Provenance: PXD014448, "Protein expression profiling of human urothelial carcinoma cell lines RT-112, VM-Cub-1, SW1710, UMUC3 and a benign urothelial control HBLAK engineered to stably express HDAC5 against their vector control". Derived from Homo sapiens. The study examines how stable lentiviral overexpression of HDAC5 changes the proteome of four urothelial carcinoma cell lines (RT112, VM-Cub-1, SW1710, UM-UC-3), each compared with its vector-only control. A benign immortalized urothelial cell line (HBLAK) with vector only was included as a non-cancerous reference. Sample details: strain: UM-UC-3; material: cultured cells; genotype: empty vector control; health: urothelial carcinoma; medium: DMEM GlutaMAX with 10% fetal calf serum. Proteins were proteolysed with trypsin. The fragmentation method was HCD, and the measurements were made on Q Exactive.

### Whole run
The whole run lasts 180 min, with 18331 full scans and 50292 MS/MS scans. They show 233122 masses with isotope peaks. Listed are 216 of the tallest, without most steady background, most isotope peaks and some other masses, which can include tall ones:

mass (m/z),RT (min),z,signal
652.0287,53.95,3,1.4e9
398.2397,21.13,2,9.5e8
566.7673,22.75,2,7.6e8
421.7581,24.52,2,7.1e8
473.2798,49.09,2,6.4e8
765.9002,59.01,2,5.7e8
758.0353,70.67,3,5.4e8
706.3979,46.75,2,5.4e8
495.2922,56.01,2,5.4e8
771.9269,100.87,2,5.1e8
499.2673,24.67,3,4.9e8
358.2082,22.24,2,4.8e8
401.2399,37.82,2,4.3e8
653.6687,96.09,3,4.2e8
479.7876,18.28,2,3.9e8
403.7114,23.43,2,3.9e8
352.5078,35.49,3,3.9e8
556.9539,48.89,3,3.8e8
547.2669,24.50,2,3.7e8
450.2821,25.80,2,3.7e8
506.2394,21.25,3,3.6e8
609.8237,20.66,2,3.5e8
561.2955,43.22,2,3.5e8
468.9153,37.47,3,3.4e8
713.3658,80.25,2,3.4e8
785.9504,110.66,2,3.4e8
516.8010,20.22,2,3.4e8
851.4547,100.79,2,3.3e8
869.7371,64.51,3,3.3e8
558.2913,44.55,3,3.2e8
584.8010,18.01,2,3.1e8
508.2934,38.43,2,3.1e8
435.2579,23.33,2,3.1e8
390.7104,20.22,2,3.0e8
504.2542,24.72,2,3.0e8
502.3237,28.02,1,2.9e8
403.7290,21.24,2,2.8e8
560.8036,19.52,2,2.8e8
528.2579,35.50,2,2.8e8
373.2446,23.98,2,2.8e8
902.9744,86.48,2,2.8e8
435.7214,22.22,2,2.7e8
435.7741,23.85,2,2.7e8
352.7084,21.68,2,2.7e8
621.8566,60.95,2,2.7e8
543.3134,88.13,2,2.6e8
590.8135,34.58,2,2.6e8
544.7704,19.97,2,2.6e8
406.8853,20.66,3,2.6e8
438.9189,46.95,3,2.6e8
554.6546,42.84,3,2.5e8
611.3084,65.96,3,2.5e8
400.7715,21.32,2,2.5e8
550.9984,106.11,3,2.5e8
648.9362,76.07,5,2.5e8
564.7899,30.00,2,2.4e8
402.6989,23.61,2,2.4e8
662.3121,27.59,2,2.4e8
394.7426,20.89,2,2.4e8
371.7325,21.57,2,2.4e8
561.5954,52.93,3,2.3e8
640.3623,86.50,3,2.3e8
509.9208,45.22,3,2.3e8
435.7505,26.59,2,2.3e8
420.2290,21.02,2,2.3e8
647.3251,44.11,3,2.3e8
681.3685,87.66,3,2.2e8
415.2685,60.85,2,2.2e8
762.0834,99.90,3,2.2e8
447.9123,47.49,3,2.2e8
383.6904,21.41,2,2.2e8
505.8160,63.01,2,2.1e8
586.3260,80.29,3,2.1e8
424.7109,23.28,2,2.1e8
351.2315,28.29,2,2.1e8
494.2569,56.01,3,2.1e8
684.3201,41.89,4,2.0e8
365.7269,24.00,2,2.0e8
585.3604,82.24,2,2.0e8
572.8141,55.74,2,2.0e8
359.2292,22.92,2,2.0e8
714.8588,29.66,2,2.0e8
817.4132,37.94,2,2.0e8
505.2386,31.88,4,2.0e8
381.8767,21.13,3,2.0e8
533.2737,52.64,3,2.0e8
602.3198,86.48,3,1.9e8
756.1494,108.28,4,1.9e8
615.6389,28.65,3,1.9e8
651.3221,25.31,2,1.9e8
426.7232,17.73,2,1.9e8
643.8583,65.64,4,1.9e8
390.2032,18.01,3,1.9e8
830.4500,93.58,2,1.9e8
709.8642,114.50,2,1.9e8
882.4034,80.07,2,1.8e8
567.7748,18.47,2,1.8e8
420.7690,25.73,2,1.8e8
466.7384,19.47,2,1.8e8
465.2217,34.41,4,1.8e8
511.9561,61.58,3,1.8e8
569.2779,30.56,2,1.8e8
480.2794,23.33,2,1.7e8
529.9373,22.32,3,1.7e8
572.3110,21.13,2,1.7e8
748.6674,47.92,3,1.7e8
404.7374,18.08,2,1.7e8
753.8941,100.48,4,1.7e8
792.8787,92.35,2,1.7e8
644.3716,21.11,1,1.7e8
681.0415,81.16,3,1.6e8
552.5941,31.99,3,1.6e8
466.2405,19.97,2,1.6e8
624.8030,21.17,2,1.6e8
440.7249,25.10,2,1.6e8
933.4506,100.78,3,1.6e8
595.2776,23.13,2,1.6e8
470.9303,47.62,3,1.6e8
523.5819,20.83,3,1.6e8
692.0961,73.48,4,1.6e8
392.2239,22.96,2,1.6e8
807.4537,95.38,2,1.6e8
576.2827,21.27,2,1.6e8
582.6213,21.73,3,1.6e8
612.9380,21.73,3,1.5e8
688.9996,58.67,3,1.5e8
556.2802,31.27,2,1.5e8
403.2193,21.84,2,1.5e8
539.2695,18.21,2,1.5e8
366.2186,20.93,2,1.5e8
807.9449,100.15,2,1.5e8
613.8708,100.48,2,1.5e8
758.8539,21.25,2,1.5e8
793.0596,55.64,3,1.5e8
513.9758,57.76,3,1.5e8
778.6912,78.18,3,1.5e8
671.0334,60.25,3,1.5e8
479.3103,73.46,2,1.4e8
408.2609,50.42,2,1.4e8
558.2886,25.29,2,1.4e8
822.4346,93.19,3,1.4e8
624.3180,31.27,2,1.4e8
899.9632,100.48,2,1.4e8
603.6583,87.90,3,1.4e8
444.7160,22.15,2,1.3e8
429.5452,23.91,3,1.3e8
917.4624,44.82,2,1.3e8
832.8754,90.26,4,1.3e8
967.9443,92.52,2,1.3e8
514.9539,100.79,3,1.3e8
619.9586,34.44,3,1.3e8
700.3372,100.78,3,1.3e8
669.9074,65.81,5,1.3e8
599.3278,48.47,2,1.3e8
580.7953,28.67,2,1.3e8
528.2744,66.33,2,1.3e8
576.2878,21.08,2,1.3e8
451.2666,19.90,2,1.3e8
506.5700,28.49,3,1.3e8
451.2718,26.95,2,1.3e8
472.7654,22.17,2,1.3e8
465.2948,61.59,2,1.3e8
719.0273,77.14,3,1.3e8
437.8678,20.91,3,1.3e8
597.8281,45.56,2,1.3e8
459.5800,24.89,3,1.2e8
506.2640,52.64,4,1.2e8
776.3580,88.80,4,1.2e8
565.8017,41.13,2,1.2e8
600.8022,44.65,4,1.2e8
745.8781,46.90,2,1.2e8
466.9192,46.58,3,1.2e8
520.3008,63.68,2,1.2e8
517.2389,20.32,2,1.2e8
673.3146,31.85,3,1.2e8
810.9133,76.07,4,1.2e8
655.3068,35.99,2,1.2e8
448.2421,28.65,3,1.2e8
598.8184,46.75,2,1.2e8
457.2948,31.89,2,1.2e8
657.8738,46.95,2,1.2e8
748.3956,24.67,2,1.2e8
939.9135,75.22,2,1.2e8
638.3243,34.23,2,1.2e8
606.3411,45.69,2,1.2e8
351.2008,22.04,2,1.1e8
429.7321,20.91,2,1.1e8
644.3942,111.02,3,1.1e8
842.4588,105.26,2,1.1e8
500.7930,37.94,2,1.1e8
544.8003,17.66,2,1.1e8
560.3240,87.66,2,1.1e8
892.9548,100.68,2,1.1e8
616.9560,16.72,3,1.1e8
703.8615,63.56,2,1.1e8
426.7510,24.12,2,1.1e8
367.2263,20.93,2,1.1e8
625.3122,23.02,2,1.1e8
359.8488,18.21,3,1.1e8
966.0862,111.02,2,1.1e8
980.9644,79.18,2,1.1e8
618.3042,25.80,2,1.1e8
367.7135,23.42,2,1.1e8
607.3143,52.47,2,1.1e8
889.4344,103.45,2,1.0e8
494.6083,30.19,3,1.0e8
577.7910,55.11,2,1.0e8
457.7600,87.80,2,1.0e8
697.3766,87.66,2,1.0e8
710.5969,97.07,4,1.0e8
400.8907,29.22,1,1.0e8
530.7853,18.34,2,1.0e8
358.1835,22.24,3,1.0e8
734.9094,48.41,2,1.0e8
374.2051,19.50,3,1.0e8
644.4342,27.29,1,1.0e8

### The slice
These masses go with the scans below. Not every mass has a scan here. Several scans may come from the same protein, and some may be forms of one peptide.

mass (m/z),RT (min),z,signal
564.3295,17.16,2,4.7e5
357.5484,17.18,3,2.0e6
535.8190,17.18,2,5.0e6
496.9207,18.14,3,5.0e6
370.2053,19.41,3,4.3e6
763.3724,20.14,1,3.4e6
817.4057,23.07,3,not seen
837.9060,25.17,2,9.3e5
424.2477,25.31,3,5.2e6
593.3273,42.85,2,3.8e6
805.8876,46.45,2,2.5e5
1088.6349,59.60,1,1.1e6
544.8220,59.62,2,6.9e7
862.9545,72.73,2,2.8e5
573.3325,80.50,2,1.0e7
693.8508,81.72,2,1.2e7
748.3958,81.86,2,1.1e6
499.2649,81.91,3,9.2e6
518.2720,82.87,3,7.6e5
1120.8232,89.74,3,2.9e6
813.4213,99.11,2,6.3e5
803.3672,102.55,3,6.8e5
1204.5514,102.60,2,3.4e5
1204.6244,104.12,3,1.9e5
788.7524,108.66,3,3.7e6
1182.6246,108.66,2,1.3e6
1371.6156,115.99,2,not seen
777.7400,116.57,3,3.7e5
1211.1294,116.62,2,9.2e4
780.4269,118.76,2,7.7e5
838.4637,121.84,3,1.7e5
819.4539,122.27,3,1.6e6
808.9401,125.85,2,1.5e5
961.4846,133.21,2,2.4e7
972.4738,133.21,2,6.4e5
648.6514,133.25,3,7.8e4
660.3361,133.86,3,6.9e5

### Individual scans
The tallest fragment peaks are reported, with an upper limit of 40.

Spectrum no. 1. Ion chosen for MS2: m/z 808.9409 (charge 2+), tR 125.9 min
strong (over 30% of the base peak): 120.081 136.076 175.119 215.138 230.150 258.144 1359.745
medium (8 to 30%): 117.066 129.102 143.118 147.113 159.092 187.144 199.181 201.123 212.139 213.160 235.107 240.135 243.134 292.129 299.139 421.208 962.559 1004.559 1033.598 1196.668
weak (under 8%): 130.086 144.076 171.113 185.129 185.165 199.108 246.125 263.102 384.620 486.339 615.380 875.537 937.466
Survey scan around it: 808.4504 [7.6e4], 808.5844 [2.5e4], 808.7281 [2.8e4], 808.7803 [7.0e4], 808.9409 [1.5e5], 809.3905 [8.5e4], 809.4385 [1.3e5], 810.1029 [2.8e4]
Identified fragments:
  175.119 y1
  486.339 y4
  615.380 y5
  875.537 y7
  962.559 y8
  1033.598 y9
  1196.668 y10
  1359.745 y11
  258.144 b2
  421.208 b3
  240.135 b2-H2O
  117.066 a1
  230.150 a2
  185.165 int. VL-CO
  213.160 int. VL
  215.138 int. LE-CO
  235.107 int. YA
  243.134 int. LE
  120.081 immonium F
  136.076 immonium Y
Candidate: (cam)-SLYYASFLEVLVR [0.65]; alternatively anything else [0.35]
From: Eukaryotic translation initiation factor 3 subunit J (EIF3J, O75822), if the peptide is right

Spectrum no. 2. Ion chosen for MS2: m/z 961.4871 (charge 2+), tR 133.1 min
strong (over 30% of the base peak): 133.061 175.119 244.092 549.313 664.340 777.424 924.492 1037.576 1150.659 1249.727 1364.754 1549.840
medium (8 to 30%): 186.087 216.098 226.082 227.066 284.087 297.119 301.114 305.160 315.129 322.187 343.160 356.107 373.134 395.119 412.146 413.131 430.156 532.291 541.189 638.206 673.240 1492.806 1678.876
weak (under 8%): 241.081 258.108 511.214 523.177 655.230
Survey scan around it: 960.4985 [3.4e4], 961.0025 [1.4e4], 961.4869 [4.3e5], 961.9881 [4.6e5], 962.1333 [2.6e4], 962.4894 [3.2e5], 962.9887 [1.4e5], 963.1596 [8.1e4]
Identified fragments:
  175.119 y1
  322.187 y2
  549.313 y4
  664.340 y5
  777.424 y6
  924.492 y7
  1037.576 y8
  1150.659 y9
  1249.727 y10
  1364.754 y11
  1492.806 y12
  1549.840 y13
  1678.876 y14
  244.092 b2
  373.134 b3
  430.156 b4
  673.240 b6
  305.160 y2-NH3
  532.291 y4-NH3
  226.082 b2-H2O
  227.066 b2-NH3
  356.107 b3-NH3
  412.146 b4-H2O
  413.131 b4-NH3
  541.189 b5-NH3
  655.230 b6-H2O
  216.098 a2
  186.087 int. GQ
  258.108 int. QE
  297.119 int. QEG-H2O
  301.114 int. GQD
  315.129 int. QEG
  343.160 int. QDV
Candidate: DQEGQDVLLFIDNIFR [0.99]
From: ATP synthase F(1) complex subunit beta, mitochondrial (ATP5F1B, P06576)

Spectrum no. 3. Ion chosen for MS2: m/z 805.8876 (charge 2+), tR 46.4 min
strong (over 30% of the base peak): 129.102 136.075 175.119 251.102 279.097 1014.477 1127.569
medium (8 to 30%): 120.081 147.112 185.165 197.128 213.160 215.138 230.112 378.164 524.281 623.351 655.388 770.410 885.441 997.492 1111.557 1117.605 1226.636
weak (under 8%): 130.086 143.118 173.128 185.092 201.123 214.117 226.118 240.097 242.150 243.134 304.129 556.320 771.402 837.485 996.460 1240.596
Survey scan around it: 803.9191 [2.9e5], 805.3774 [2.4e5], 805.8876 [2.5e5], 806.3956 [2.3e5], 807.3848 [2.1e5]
Identified fragments:
  175.119 y1
  524.281 y4
  623.351 y5
  837.485 y7
  1111.557 y9
  1240.596 y10
  243.134 b2
  215.138 a2
  120.081 immonium F
Candidate: LEQENC(cam)TLVTTFR [0.90]
From: WD repeat and FYVE domain-containing protein 2 (WDFY2, Q96P53)

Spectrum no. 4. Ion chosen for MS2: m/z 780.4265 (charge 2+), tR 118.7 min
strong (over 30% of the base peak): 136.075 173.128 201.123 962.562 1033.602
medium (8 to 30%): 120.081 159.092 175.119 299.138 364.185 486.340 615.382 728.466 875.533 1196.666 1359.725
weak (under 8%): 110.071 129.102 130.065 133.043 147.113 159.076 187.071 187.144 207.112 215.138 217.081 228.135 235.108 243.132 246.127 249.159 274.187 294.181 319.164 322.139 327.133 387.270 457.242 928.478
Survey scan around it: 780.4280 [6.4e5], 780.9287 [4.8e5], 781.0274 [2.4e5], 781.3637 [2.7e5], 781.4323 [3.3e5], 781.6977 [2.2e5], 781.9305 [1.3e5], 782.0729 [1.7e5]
Identified fragments:
  175.119 y1
  274.187 y2
  387.270 y3
  486.340 y4
  615.382 y5
  728.466 y6
  875.533 y7
  962.562 y8
  1033.602 y9
  1196.666 y10
  1359.725 y11
  201.123 b2
  364.185 b3
  173.128 a2
  159.076 int. AS
  207.112 int. YA-CO
  215.138 int. LE-CO
  235.108 int. YA
  243.132 int. LE
  299.138 int. YY-CO
  322.139 int. YAS
  327.133 int. YY
  120.081 immonium F
  136.075 immonium Y
Candidate: SLYYASFLEVLVR [0.99]
From: Eukaryotic translation initiation factor 3 subunit J (EIF3J, O75822)

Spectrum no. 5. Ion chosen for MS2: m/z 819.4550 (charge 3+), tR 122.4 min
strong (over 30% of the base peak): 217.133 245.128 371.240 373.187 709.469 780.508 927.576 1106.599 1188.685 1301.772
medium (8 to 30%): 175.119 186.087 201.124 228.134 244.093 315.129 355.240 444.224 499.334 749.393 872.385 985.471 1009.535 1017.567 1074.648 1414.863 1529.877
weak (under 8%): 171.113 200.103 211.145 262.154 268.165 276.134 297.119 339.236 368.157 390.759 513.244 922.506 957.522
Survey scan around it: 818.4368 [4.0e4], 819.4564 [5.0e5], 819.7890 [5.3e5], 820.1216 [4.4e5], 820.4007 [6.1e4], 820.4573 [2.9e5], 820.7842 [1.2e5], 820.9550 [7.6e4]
Identified fragments:
  175.119 y1
  371.240 y3
  499.334 y4
  709.469 y6
  355.240 y6++
  780.508 y7
  390.759 y7++
  927.576 y8
  1074.648 y9
  1188.685 y10
  1301.772 y11
  1414.863 y12
  1529.877 y13
  957.522 y17++
  171.113 b2
  268.165 b3
  186.087 int. AN
  200.103 int. QA
  211.145 int. LP
  217.133 int. PF-CO
  228.134 int. IN
  244.093 int. QD
  245.128 int. PF
  276.134 int. FQ
  315.129 int. AQD
  339.236 int. PLK
  373.187 int. PFQ
  444.224 int. PFQA
Candidate: GLPFQANAQDIINFFAPLKPVR [0.99]
From: G-rich sequence factor 1 (GRSF1, Q12849)

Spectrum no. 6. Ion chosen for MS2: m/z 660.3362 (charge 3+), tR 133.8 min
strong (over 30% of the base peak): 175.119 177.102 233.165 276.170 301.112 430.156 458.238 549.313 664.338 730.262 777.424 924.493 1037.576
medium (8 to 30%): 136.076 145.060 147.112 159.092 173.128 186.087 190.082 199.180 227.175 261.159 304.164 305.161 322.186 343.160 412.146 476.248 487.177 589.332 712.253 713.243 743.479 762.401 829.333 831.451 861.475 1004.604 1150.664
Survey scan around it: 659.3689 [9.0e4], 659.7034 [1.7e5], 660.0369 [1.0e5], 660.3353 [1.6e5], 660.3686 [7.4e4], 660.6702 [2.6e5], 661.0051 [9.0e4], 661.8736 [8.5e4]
Compared with scan 2, this peptide measures about 57.03 Da heavier. Recurring here: that scan's y1, y2, y4, y5, y6, y7, y8 and y9. Shifted by that mass: scan 2's b2 to 301.112, b3 to 430.156, b4 to 487.177, b6 to 730.262.
Identified fragments:
  175.119 y1
  322.186 y2
  549.313 y4
  664.338 y5
  777.424 y6
  924.493 y7
  1037.576 y8
  1150.664 y9
  301.112 b2
  430.156 b3
  487.177 b4
  730.262 b6
  829.333 b7
  305.161 y2-NH3
  412.146 b3-H2O
  712.253 b6-H2O
  145.060 a1
  186.087 int. GQ
  199.180 int. LL-CO
  227.175 int. LL
  233.165 int. LF-CO
  261.159 int. LF
  343.160 int. QDV
Candidate: (cam)-DQEGQDVLLFIDNIFR [0.70]; alternatively anything else [0.30]
From: ATP synthase F(1) complex subunit beta, mitochondrial (ATP5F1B, P06576), if the peptide is right

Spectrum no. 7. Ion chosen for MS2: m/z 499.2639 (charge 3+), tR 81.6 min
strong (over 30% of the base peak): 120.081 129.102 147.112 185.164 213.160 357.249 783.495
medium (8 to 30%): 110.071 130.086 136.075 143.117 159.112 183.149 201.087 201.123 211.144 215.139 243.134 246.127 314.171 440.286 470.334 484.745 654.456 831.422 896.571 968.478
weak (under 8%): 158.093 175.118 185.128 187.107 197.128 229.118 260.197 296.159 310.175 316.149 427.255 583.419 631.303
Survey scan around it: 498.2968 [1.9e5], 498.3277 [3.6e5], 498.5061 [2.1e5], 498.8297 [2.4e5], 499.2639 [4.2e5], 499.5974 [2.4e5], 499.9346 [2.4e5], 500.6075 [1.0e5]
Identified fragments:
  147.112 y1
  310.175 y2
  631.303 y5
  831.422 y7
  968.478 y8
  484.745 y8++
  187.107 b2
  129.102 y1-H2O
  130.086 y1-NH3
  159.112 a2
  316.149 int. SDI
  110.071 immonium H
  120.081 immonium F
  136.075 immonium Y
Candidate: VSDILHSIFSSYK [0.99]
From: Importin-5 (IPO5, O00410)

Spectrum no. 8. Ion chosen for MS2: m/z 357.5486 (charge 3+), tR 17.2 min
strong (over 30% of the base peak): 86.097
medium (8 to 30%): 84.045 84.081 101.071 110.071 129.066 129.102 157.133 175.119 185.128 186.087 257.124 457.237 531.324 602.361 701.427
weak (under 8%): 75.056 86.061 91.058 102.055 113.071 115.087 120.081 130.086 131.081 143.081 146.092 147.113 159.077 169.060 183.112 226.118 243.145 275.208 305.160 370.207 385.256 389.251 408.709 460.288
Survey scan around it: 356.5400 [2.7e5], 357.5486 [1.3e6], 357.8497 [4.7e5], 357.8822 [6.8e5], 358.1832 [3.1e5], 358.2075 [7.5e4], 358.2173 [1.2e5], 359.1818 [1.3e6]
Identified fragments:
  147.113 y1
  275.208 y2
  389.251 y3
  460.288 y4
  531.324 y5
  602.361 y6
  701.427 y7
  185.128 b2
  370.207 b4
  129.102 y1-H2O
  130.086 y1-NH3
  157.133 a2
  115.087 int. AA-CO
  129.066 int. AG
  143.081 int. AA
  186.087 int. GQ
  243.145 int. NK
  257.124 int. AGQ
  84.045 immonium Q-NH3
  84.081 immonium K-NH3
  86.097 immonium L/I
  101.071 immonium Q
Candidate: IAGQVAAANKK [0.99]
From: Small ribosomal subunit protein eS19 (RPS19, P39019)

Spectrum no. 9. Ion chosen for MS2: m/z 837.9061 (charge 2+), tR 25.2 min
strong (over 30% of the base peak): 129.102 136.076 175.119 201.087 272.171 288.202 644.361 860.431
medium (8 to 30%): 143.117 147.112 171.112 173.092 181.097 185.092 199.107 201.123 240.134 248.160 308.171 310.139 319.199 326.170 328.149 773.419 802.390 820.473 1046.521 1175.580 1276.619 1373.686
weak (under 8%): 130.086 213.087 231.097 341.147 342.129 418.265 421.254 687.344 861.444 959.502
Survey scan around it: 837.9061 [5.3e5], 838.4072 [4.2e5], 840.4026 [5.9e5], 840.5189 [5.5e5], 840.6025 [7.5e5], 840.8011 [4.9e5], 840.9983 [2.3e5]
Identified fragments:
  147.112 y1
  248.160 y2
  319.199 y3
  418.265 y4
  644.361 y6
  860.431 y8
  959.502 y9
  1046.521 y10
  1175.580 y11
  1276.619 y12
  1373.686 y13
  687.344 y13++
  802.390 y15++
  201.087 b2
  129.102 y1-H2O
  130.086 y1-NH3
  173.092 a2
  310.139 int. ETP-H2O
  326.170 int. PEV
  328.149 int. ETP
Candidate: AETPTESVSEPEVATK [0.99]
From: DNA ligase 1 (LIG1, P18858)

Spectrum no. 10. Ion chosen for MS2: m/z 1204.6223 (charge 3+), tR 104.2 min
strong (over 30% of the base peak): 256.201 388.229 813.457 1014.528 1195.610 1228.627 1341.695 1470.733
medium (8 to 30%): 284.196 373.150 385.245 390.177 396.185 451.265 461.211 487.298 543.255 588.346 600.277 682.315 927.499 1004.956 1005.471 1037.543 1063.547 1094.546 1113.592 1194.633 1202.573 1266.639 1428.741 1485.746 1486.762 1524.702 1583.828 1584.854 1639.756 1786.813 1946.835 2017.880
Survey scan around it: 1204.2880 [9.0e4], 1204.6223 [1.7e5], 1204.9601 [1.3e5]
Identified fragments:
  388.229 y4
  487.298 y5
  588.346 y6
  813.457 y8
  927.499 y9
  1014.528 y10
  1113.592 y11
  1228.627 y12
  1341.695 y13
  1470.733 y14
  1063.547 y20++
  1266.639 y24++
  1486.762 b13
  1583.828 b14
  396.185 int. PPSN
  543.255 int. PPSNF
  682.315 int. PQNLND
Candidate: LITK(cm)PQNLNDAYGPPSNFLEIDVSNPQTVGVGR [0.30]; alternatively anything else [0.70]
From: Sorting nexin-3 (SNX3, O60493), if the peptide is right

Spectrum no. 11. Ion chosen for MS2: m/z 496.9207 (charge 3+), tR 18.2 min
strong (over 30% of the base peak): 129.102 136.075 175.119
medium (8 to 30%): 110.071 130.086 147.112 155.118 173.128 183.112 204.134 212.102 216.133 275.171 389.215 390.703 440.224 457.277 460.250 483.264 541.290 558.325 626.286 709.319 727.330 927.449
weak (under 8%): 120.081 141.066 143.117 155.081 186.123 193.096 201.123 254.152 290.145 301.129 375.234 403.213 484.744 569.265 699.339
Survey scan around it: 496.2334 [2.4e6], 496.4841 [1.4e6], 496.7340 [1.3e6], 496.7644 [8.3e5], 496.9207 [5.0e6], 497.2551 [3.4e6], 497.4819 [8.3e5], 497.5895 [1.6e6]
Identified fragments:
  147.112 y1
  275.171 y2
  186.123 b2
  301.129 b7++
  129.102 y1-H2O
  130.086 y1-NH3
Candidate: KGEGDGGQKQVEQK selected as M+1 [0.80]; alternatively anything else [0.20]
From: Chromodomain-helicase-DNA-binding protein 3 (CHD3, Q12873), if the peptide is right

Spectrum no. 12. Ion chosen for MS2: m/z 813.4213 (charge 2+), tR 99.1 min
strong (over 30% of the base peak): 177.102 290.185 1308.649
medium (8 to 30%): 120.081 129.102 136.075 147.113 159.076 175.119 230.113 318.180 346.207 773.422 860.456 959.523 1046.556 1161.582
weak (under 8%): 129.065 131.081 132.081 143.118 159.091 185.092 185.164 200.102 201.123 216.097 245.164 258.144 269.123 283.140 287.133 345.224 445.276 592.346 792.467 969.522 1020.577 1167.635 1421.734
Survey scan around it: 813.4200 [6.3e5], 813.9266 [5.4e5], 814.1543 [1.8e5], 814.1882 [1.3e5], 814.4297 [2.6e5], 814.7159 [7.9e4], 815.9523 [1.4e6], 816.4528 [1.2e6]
Identified fragments:
  175.119 y1
  345.224 y3
  773.422 y7
  860.456 y8
  959.523 y9
  1046.556 y10
  1161.582 y11
  1308.649 y12
  1421.734 y13
  318.180 b2
  177.102 a1
  290.185 a2
  216.097 int. SQ
  120.081 immonium F
Candidate: (cam)-FLFDSVSSQNVGLR [0.80]; alternatively anything else [0.20]
From: Importin-5 (IPO5, O00410), if the peptide is right

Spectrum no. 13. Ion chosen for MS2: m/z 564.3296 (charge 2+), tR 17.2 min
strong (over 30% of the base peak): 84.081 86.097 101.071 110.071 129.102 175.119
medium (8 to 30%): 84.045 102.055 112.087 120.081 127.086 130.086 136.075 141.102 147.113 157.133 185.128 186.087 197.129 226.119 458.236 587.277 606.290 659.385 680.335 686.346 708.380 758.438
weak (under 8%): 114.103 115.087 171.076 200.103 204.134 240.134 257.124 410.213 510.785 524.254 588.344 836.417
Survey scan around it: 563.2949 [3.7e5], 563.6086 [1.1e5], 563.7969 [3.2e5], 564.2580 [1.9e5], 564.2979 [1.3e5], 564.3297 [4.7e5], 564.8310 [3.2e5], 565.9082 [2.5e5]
Relative to scan 8, this peptide measures about 57.02 Da heavier. The peaks in common include scan 8's b2 and y1. Moved by the same mass: that scan's y5 to 588.344, y6 to 659.385.
Identified fragments:
  147.113 y1
  588.344 y5
  659.385 y6
  185.128 b2
  129.102 y1-H2O
  130.086 y1-NH3
  157.133 a2
  257.124 int. AGQ
  84.045 immonium Q-NH3
  84.081 immonium K-NH3
  86.097 immonium L/I
  101.071 immonium Q
Candidate: IAGQVAAANK(cam)K [0.70]; alternatively anything else [0.30]
From: Small ribosomal subunit protein eS19 (RPS19, P39019), if the peptide is right

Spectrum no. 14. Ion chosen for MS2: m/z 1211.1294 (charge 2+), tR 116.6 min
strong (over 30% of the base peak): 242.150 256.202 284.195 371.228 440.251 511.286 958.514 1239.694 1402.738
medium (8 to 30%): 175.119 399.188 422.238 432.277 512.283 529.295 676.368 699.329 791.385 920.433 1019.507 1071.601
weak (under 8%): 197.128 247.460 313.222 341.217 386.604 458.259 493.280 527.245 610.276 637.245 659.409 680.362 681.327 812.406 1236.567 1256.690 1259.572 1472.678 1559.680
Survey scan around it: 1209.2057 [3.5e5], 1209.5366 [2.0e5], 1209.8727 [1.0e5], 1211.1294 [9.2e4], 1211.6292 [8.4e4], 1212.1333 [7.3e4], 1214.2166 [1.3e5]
Identified fragments:
  432.277 y4
  659.409 y6
  958.514 y9
  1071.601 y10
  1239.694 y12
  1402.738 y13
  284.195 b2
  371.228 b3
  458.259 b4
  529.295 b5
  676.368 b6
  791.385 b7
  920.433 b8
  1019.507 b9
  313.222 y3-H2O
  440.251 b4-H2O
  511.286 b5-H2O
  256.202 a2
  399.188 int. PSDV
  527.245 int. PSDVQ
Candidate: (cam)-LLSSAFDEVYPALPSDVQTAIK [0.75]; alternatively anything else [0.25]
From: Importin-5 (IPO5, O00410), if the peptide is right

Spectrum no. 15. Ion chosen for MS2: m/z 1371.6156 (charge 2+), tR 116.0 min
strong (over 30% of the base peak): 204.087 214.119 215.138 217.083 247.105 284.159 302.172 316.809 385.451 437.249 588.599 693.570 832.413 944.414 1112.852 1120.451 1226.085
Identified fragments:
  832.413 y7
  217.083 b2
Candidate: SESEMETDSGVPQNTGMKNEKTANR selected as M+2 [0.55]; alternatively anything else [0.45]
From: La-related protein 7 (LARP7, Q4G0J3), if the peptide is right

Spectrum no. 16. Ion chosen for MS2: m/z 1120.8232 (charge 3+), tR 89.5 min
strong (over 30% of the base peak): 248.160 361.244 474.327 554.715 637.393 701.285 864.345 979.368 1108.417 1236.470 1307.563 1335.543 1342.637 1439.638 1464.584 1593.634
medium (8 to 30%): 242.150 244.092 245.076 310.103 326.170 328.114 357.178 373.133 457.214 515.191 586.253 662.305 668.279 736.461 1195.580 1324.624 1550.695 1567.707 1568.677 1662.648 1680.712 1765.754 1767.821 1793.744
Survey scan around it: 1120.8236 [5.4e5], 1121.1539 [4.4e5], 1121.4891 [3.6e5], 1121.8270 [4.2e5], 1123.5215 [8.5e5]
Identified fragments:
  248.160 y2
  361.244 y3
  474.327 y4
  637.393 y5
  736.461 y6
  1195.580 y10
  1324.624 y11
  1439.638 y12
  1567.707 y13
  1767.821 y15
  457.214 b3
  586.253 b4
  701.285 b5
  864.345 b6
  979.368 b7
  1108.417 b8
  554.715 b8++
  1236.470 b9
  1335.543 b10
  668.279 b10++
  1464.584 b11
  1593.634 b12
  1793.744 b14
  1550.695 y13-NH3
  1662.648 b13-H2O
  1765.754 a14
  242.150 int. LQ
  244.092 int. QD
  245.076 int. DE
  357.178 int. EQV
  373.133 int. QDE
Candidate: (cam)-RQDEDYDEQVEESLQDEDDNDVYILTK [0.60]; alternatively anything else [0.40]
From: Importin-5 (IPO5, O00410), if the peptide is right

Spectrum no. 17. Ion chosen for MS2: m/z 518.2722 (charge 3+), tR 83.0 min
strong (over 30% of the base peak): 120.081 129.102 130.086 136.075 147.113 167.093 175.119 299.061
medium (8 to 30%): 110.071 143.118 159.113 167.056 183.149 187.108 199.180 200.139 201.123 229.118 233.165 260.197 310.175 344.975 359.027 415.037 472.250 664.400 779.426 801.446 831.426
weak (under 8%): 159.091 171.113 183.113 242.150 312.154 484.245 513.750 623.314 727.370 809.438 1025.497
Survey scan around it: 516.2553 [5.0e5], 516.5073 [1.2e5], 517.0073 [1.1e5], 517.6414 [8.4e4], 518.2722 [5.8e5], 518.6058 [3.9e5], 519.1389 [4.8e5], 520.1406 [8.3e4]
Compared with scan 7, the neutral mass is about 57.02 Da heavier. The peaks in common include that scan's b2, y1, y2 and y7. Shifted by that mass: that scan's y8 to 1025.497.
Identified fragments:
  147.113 y1
  310.175 y2
  484.245 y4
  831.426 y7
  1025.497 y8
  727.370 y12++
  187.108 b2
  129.102 y1-H2O
  130.086 y1-NH3
  159.113 a2
  110.071 immonium H
  120.081 immonium F
  136.075 immonium Y
Candidate: VSDILH(cam)SIFSSYK [0.85]; alternatively anything else [0.15]
From: Importin-5 (IPO5, O00410)

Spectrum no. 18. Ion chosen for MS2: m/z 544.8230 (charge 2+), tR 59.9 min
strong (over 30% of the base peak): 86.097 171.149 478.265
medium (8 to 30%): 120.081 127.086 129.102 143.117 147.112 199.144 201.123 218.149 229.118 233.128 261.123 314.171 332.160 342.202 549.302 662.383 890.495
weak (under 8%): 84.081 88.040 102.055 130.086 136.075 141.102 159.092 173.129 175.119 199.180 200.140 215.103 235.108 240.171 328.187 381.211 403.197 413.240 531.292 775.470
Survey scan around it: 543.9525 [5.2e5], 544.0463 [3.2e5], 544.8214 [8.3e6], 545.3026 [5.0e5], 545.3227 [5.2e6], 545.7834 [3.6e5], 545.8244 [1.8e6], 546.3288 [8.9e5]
Identified fragments:
  147.112 y1
  218.149 y2
  381.211 y3
  478.265 y4
  549.302 y5
  662.383 y6
  775.470 y7
  890.495 y8
  199.144 b2
  314.171 b3
  129.102 y1-H2O
  130.086 y1-NH3
  200.140 y2-H2O
  201.123 y2-NH3
  171.149 a2
  215.103 int. VD
  229.118 int. DL
  233.128 int. PY-CO
  235.108 int. YA
  261.123 int. PY
  328.187 int. VDL
  332.160 int. APY
  342.202 int. DLL
  403.197 int. APYA
  413.240 int. DLLA
  84.081 immonium K-NH3
  86.097 immonium L/I
  88.040 immonium D
  136.075 immonium Y
Candidate: VVDLLAPYAK [0.99]
From: ATP synthase F(1) complex subunit beta, mitochondrial (ATP5F1B, P06576)

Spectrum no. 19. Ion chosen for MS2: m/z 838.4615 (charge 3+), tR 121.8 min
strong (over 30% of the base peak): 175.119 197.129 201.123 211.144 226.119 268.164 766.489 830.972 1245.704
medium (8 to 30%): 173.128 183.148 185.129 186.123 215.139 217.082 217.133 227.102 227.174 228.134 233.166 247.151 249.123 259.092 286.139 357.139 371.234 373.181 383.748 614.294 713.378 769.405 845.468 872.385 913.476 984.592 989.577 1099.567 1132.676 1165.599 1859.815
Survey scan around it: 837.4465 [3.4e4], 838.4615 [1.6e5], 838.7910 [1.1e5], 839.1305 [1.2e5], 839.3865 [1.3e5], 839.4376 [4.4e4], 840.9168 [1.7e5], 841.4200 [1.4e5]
Identified fragments:
  175.119 y1
  371.234 y3
  186.123 y3++
  766.489 y6
  383.748 y6++
  984.592 y8
  1245.704 y10
  268.164 b3
Candidate: GLPFQANAQDIINFFAPLK(cam)PVR [0.40]; alternatively anything else [0.60]
From: G-rich sequence factor 1 (GRSF1, Q12849), if the peptide is right

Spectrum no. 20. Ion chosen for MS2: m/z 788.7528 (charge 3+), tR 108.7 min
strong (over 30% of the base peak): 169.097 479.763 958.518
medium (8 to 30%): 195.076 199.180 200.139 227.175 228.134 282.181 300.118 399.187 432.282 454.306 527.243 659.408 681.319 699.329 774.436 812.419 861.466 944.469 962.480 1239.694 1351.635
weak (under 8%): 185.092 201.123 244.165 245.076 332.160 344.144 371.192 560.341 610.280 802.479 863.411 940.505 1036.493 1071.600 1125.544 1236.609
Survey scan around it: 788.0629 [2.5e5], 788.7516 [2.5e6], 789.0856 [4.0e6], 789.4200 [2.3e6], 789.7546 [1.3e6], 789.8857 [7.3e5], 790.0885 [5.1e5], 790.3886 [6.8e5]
Identified fragments:
  432.282 y4
  560.341 y5
  659.408 y6
  774.436 y7
  861.466 y8
  958.518 y9
  479.763 y9++
  1071.600 y10
  1239.694 y12
  227.175 b2
  863.411 b8
  962.480 b9
  1125.544 b10
  940.505 y9-H2O
  944.469 b9-H2O
  199.180 a2
  169.097 int. PA
  185.092 int. PS
  200.139 int. VQ-CO
  201.123 int. LS
  228.134 int. VQ
  245.076 int. DE
  282.181 int. PAL
  300.118 int. PSD
  332.160 int. YPA
  344.144 int. DEV
  399.187 int. PSDV
  527.243 int. PSDVQ
Candidate: LLSSAFDEVYPALPSDVQTAIK [0.99]
From: Importin-5 (IPO5, O00410)

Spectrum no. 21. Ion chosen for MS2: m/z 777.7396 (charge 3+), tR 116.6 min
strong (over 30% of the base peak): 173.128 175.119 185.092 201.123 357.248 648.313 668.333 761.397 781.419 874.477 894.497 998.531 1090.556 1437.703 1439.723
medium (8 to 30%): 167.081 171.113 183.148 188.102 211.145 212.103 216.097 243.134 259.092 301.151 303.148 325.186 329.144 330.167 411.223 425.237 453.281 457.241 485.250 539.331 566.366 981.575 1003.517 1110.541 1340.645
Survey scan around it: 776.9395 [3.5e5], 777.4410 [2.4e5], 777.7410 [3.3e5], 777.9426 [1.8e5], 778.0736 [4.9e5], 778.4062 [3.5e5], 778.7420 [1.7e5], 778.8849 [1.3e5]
Identified fragments:
  175.119 y1
  485.250 y3
  648.313 y4
  761.397 y5
  874.477 y6
  1003.517 y7
  1090.556 y8
  1340.645 y10
  1437.703 y11
  329.144 b4
  457.241 b5
  668.333 b7
  781.419 b8
  894.497 b9
  1439.723 b14-H2O
  301.151 a4
  167.081 int. PS-H2O
  183.148 int. IP-CO
  185.092 int. PS
  211.145 int. IP
  212.103 int. PN
  243.134 int. EL
  325.186 int. PNI
  330.167 int. SEL
  453.281 int. KPNI
Candidate: N(deam)GGVKPNIIPSYSELIYYFR [0.95]
From: Xaa-Arg dipeptidase (PM20D2, Q8IYS1)

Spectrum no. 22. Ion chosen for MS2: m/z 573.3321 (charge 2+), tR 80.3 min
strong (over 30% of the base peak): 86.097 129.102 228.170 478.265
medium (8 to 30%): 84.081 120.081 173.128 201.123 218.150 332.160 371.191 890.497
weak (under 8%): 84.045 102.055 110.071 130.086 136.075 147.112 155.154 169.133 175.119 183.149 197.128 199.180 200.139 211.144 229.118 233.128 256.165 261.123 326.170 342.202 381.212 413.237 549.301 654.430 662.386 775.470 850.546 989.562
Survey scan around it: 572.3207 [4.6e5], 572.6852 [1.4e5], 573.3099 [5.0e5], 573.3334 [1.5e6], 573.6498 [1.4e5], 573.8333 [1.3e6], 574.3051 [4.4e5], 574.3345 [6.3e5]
Against scan 18, this peptide measures about 57.02 Da heavier. Shared peaks include scan 18's y1, y2, y3, y4, y5, y6, y7 and y8. Shifted by that mass: that scan's b2 to 256.165, b3 to 371.191.
Identified fragments:
  147.112 y1
  218.150 y2
  381.212 y3
  478.265 y4
  549.301 y5
  662.386 y6
  775.470 y7
  890.497 y8
  989.562 y9
  256.165 b2
  371.191 b3
  130.086 y1-NH3
  200.139 y2-H2O
  201.123 y2-NH3
  129.102 a1
  228.170 a2
  229.118 int. DL
  233.128 int. PY-CO
  261.123 int. PY
  332.160 int. APY
  342.202 int. DLL
  413.237 int. DLLA
  84.081 immonium K-NH3
  86.097 immonium L/I
  136.075 immonium Y
Candidate: (cam)-VVDLLAPYAK [0.90]
From: ATP synthase F(1) complex subunit beta, mitochondrial (ATP5F1B, P06576)

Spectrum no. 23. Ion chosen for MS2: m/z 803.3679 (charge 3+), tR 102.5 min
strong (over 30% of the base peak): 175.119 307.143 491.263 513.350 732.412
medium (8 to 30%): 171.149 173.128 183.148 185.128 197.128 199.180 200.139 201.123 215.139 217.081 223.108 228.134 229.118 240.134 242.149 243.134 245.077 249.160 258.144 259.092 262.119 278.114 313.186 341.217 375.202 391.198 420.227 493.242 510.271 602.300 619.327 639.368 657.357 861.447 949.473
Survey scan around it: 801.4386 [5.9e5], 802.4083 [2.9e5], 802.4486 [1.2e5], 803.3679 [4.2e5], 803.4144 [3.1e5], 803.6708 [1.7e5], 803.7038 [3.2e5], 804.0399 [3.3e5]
Identified fragments:
  307.143 y2
  420.227 y3
  491.263 y4
  619.327 y5
  732.412 y6
  861.447 y7
  278.114 b3
  602.300 y5-NH3
  262.119 int. GGF
  313.186 int. LQA
  375.202 int. GGFL
Candidate: YGGFLLASYDEDSEELQAIC(cam)K [0.90]
From: DNA ligase 1 (LIG1, P18858)

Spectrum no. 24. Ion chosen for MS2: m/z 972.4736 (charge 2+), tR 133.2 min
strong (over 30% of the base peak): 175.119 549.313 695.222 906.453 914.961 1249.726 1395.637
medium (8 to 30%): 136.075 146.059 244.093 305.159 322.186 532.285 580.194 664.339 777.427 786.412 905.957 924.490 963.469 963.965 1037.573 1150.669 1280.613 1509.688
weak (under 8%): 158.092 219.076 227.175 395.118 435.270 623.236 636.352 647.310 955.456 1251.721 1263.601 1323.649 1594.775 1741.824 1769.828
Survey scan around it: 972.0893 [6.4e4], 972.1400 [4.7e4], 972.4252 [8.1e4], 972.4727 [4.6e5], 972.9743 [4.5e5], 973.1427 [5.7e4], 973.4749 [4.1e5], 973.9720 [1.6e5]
Relative to scan 2, this peptide measures about 21.97 Da heavier. Recurring here: that scan's y2, y4, y5, y6, y7, y8, y9 and y10. Shifted by that mass: that scan's b3 to 395.118, b6 to 695.222.
Identified fragments:
  175.119 y1
  322.186 y2
  435.270 y3
  549.313 y4
  664.339 y5
  777.427 y6
  924.490 y7
  1037.573 y8
  1150.669 y9
  1249.726 y10
  914.961 y15++
  244.093 b2
  395.118 b3
  580.194 b5
  695.222 b6
  1280.613 b11
  1395.637 b12
  1509.688 b13
  1769.828 b15
  158.092 y1-NH3
  305.159 y2-NH3
  532.285 y4-NH3
  647.310 y5-NH3
  905.957 y15-H2O++
  906.453 y15-NH3++
  963.469 parent-H2O++
  963.965 parent-NH3++
  227.175 int. LL
Candidate: DQEGQDVLLFIDNIFR with a sodium ion in place of a proton (+21.982 Da) (unlocalised) [0.90]
From: ATP synthase F(1) complex subunit beta, mitochondrial (ATP5F1B, P06576)

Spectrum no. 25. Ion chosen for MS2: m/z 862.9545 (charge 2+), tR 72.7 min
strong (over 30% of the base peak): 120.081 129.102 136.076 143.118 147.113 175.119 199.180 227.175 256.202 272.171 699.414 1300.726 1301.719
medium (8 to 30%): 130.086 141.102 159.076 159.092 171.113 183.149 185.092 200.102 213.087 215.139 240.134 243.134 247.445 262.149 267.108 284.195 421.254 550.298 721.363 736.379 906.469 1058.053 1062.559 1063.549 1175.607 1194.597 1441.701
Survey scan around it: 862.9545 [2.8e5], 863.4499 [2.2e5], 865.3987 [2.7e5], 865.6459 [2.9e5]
Identified fragments:
  147.113 y1
  1175.607 y10
  1441.701 y12
  721.363 y12++
  171.113 b1
  284.195 b2
  421.254 b3
  550.298 b4
  906.469 b7
  129.102 y1-H2O
  130.086 y1-NH3
  143.118 a1
  256.202 a2
Candidate: (cam)-LLHEVQELTTEVEK [0.25]; alternatively anything else [0.75]
From: Dynactin subunit 2 (DCTN2, Q13561), if the peptide is right

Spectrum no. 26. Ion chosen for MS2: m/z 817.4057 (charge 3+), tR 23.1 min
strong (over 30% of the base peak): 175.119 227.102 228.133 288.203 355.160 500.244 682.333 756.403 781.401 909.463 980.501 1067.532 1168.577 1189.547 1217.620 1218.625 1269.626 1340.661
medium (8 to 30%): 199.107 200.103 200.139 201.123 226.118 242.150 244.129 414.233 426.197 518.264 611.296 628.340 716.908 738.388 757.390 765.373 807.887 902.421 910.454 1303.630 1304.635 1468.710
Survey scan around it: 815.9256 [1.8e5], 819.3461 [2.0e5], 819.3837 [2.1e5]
Identified fragments:
  175.119 y1
  611.296 y4
  682.333 y5
  781.401 y6
  909.463 y7
  980.501 y8
  1067.532 y9
  1168.577 y10
  1269.626 y11
  1340.661 y12
  1468.710 y13
  500.244 b4
  628.340 b5
  756.403 b6
  738.388 b6-H2O
  199.107 int. PE-CO
  200.103 int. QA
  200.139 int. QV-CO
  226.118 int. QP
  227.102 int. PE
  228.133 int. QV
  244.129 int. DK
  355.160 int. QPE
  426.197 int. PEQA
Candidate: VREDKQPEQATTSAQVAC(cam)LYR [0.99]
From: DNA ligase 1 (LIG1, P18858)

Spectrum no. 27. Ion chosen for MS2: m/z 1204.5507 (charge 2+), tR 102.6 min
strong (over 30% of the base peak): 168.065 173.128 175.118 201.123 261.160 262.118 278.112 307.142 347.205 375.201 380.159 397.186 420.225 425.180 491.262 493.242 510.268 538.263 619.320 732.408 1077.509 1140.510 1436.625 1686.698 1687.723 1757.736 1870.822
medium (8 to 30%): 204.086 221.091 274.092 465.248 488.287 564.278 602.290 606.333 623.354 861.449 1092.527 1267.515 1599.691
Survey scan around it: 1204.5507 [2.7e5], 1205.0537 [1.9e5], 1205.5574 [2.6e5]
The same neutral mass as scan 23, at another charge and at about the same time. Shared peaks include scan 23's b3, y2, y3, y4, y5, y6 and y7.
Identified fragments:
  307.142 y2
  420.225 y3
  491.262 y4
  619.320 y5
  732.408 y6
  861.449 y7
  1077.509 y9
  1436.625 y12
  1599.691 y13
  1686.698 y14
  1757.736 y15
  1870.822 y16
  221.091 b2
  278.112 b3
  425.180 b4
  538.263 b5
  602.290 y5-NH3
  397.186 a4
  510.268 a5
  261.160 int. FL
  262.118 int. GGF
  375.201 int. GGFL
Candidate: YGGFLLASYDEDSEELQAIC(cam)K [0.99]
From: DNA ligase 1 (LIG1, P18858)

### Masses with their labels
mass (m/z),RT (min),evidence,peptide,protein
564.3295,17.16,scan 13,IAGQVAAANK(cam)K (uncertain),"RPS19, if the peptide is right"
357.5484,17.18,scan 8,IAGQVAAANKK,RPS19
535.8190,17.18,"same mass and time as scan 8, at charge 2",IAGQVAAANKK,RPS19
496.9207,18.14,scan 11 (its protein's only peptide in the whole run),KGEGDGGQKQVEQK selected as M+1 (uncertain),"CHD3, if the peptide is right (rests on one peptide)"
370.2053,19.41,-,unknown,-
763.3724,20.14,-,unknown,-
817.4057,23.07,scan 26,VREDKQPEQATTSAQVAC(cam)LYR,LIG1
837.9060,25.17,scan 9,AETPTESVSEPEVATK,LIG1
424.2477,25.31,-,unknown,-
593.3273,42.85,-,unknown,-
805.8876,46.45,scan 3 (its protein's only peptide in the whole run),LEQENC(cam)TLVTTFR,WDFY2 (rests on one peptide)
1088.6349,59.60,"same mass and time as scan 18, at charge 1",VVDLLAPYAK,ATP5F1B
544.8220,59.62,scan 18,VVDLLAPYAK,ATP5F1B
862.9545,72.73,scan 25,(cam)-LLHEVQELTTEVEK (only a guess),"DCTN2, if the peptide is right"
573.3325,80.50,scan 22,(cam)-VVDLLAPYAK,ATP5F1B
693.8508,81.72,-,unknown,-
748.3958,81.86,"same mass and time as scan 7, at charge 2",VSDILHSIFSSYK,IPO5
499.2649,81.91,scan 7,VSDILHSIFSSYK,IPO5
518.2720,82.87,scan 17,VSDILH(cam)SIFSSYK,IPO5
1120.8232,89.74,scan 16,(cam)-RQDEDYDEQVEESLQDEDDNDVYILTK (uncertain),"IPO5, if the peptide is right"
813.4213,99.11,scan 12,(cam)-FLFDSVSSQNVGLR (uncertain),"IPO5, if the peptide is right"
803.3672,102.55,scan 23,YGGFLLASYDEDSEELQAIC(cam)K,LIG1
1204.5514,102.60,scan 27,YGGFLLASYDEDSEELQAIC(cam)K,LIG1
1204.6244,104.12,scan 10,LITK(cm)PQNLNDAYGPPSNFLEIDVSNPQTVGVGR (only a guess),"SNX3, if the peptide is right"
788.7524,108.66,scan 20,LLSSAFDEVYPALPSDVQTAIK,IPO5
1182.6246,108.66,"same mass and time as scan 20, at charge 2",LLSSAFDEVYPALPSDVQTAIK,IPO5
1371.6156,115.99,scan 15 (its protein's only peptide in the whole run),SESEMETDSGVPQNTGMKNEKTANR selected as M+2 (uncertain),"LARP7, if the peptide is right (rests on one peptide)"
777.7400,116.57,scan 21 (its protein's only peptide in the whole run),N(deam)GGVKPNIIPSYSELIYYFR,PM20D2 (rests on one peptide)
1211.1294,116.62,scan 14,(cam)-LLSSAFDEVYPALPSDVQTAIK (uncertain),"IPO5, if the peptide is right"
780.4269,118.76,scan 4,SLYYASFLEVLVR,EIF3J
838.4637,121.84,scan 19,GLPFQANAQDIINFFAPLK(cam)PVR (only a guess),"GRSF1, if the peptide is right"
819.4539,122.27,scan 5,GLPFQANAQDIINFFAPLKPVR,GRSF1
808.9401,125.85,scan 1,(cam)-SLYYASFLEVLVR (uncertain),"EIF3J, if the peptide is right"
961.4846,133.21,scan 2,DQEGQDVLLFIDNIFR,ATP5F1B
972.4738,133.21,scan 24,"DQEGQDVLLFIDNIFR and a sodium ion in place of a proton (+21.982 Da), position not fixed by the fragments",ATP5F1B
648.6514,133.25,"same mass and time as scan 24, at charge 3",DQEGQDVLLFIDNIFR + a sodium ion in place of a proton (+21.982 Da) (site open),ATP5F1B
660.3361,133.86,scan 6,(cam)-DQEGQDVLLFIDNIFR (uncertain),"ATP5F1B, if the peptide is right"

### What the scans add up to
- Scans 2, 18, 22 and 24: 2 peptides of ATP synthase F(1) complex subunit beta, mitochondrial (ATP5F1B, P06576). These scans cover residues 189-198 and 295-310 of its 529 residues. Scan 6 may belong here too.
- Scans 7, 17 and 20: 2 peptides of Importin-5 (IPO5, O00410). These scans cover residues 69-90 and 842-854 of its 1097 residues. Scans 12, 14 and 16 may belong here too.
- Scans 9, 23, 26 and 27: 3 peptides of DNA ligase 1 (LIG1, P18858). These scans cover residues 193-208, 775-795 and 878-898 of its 919 residues.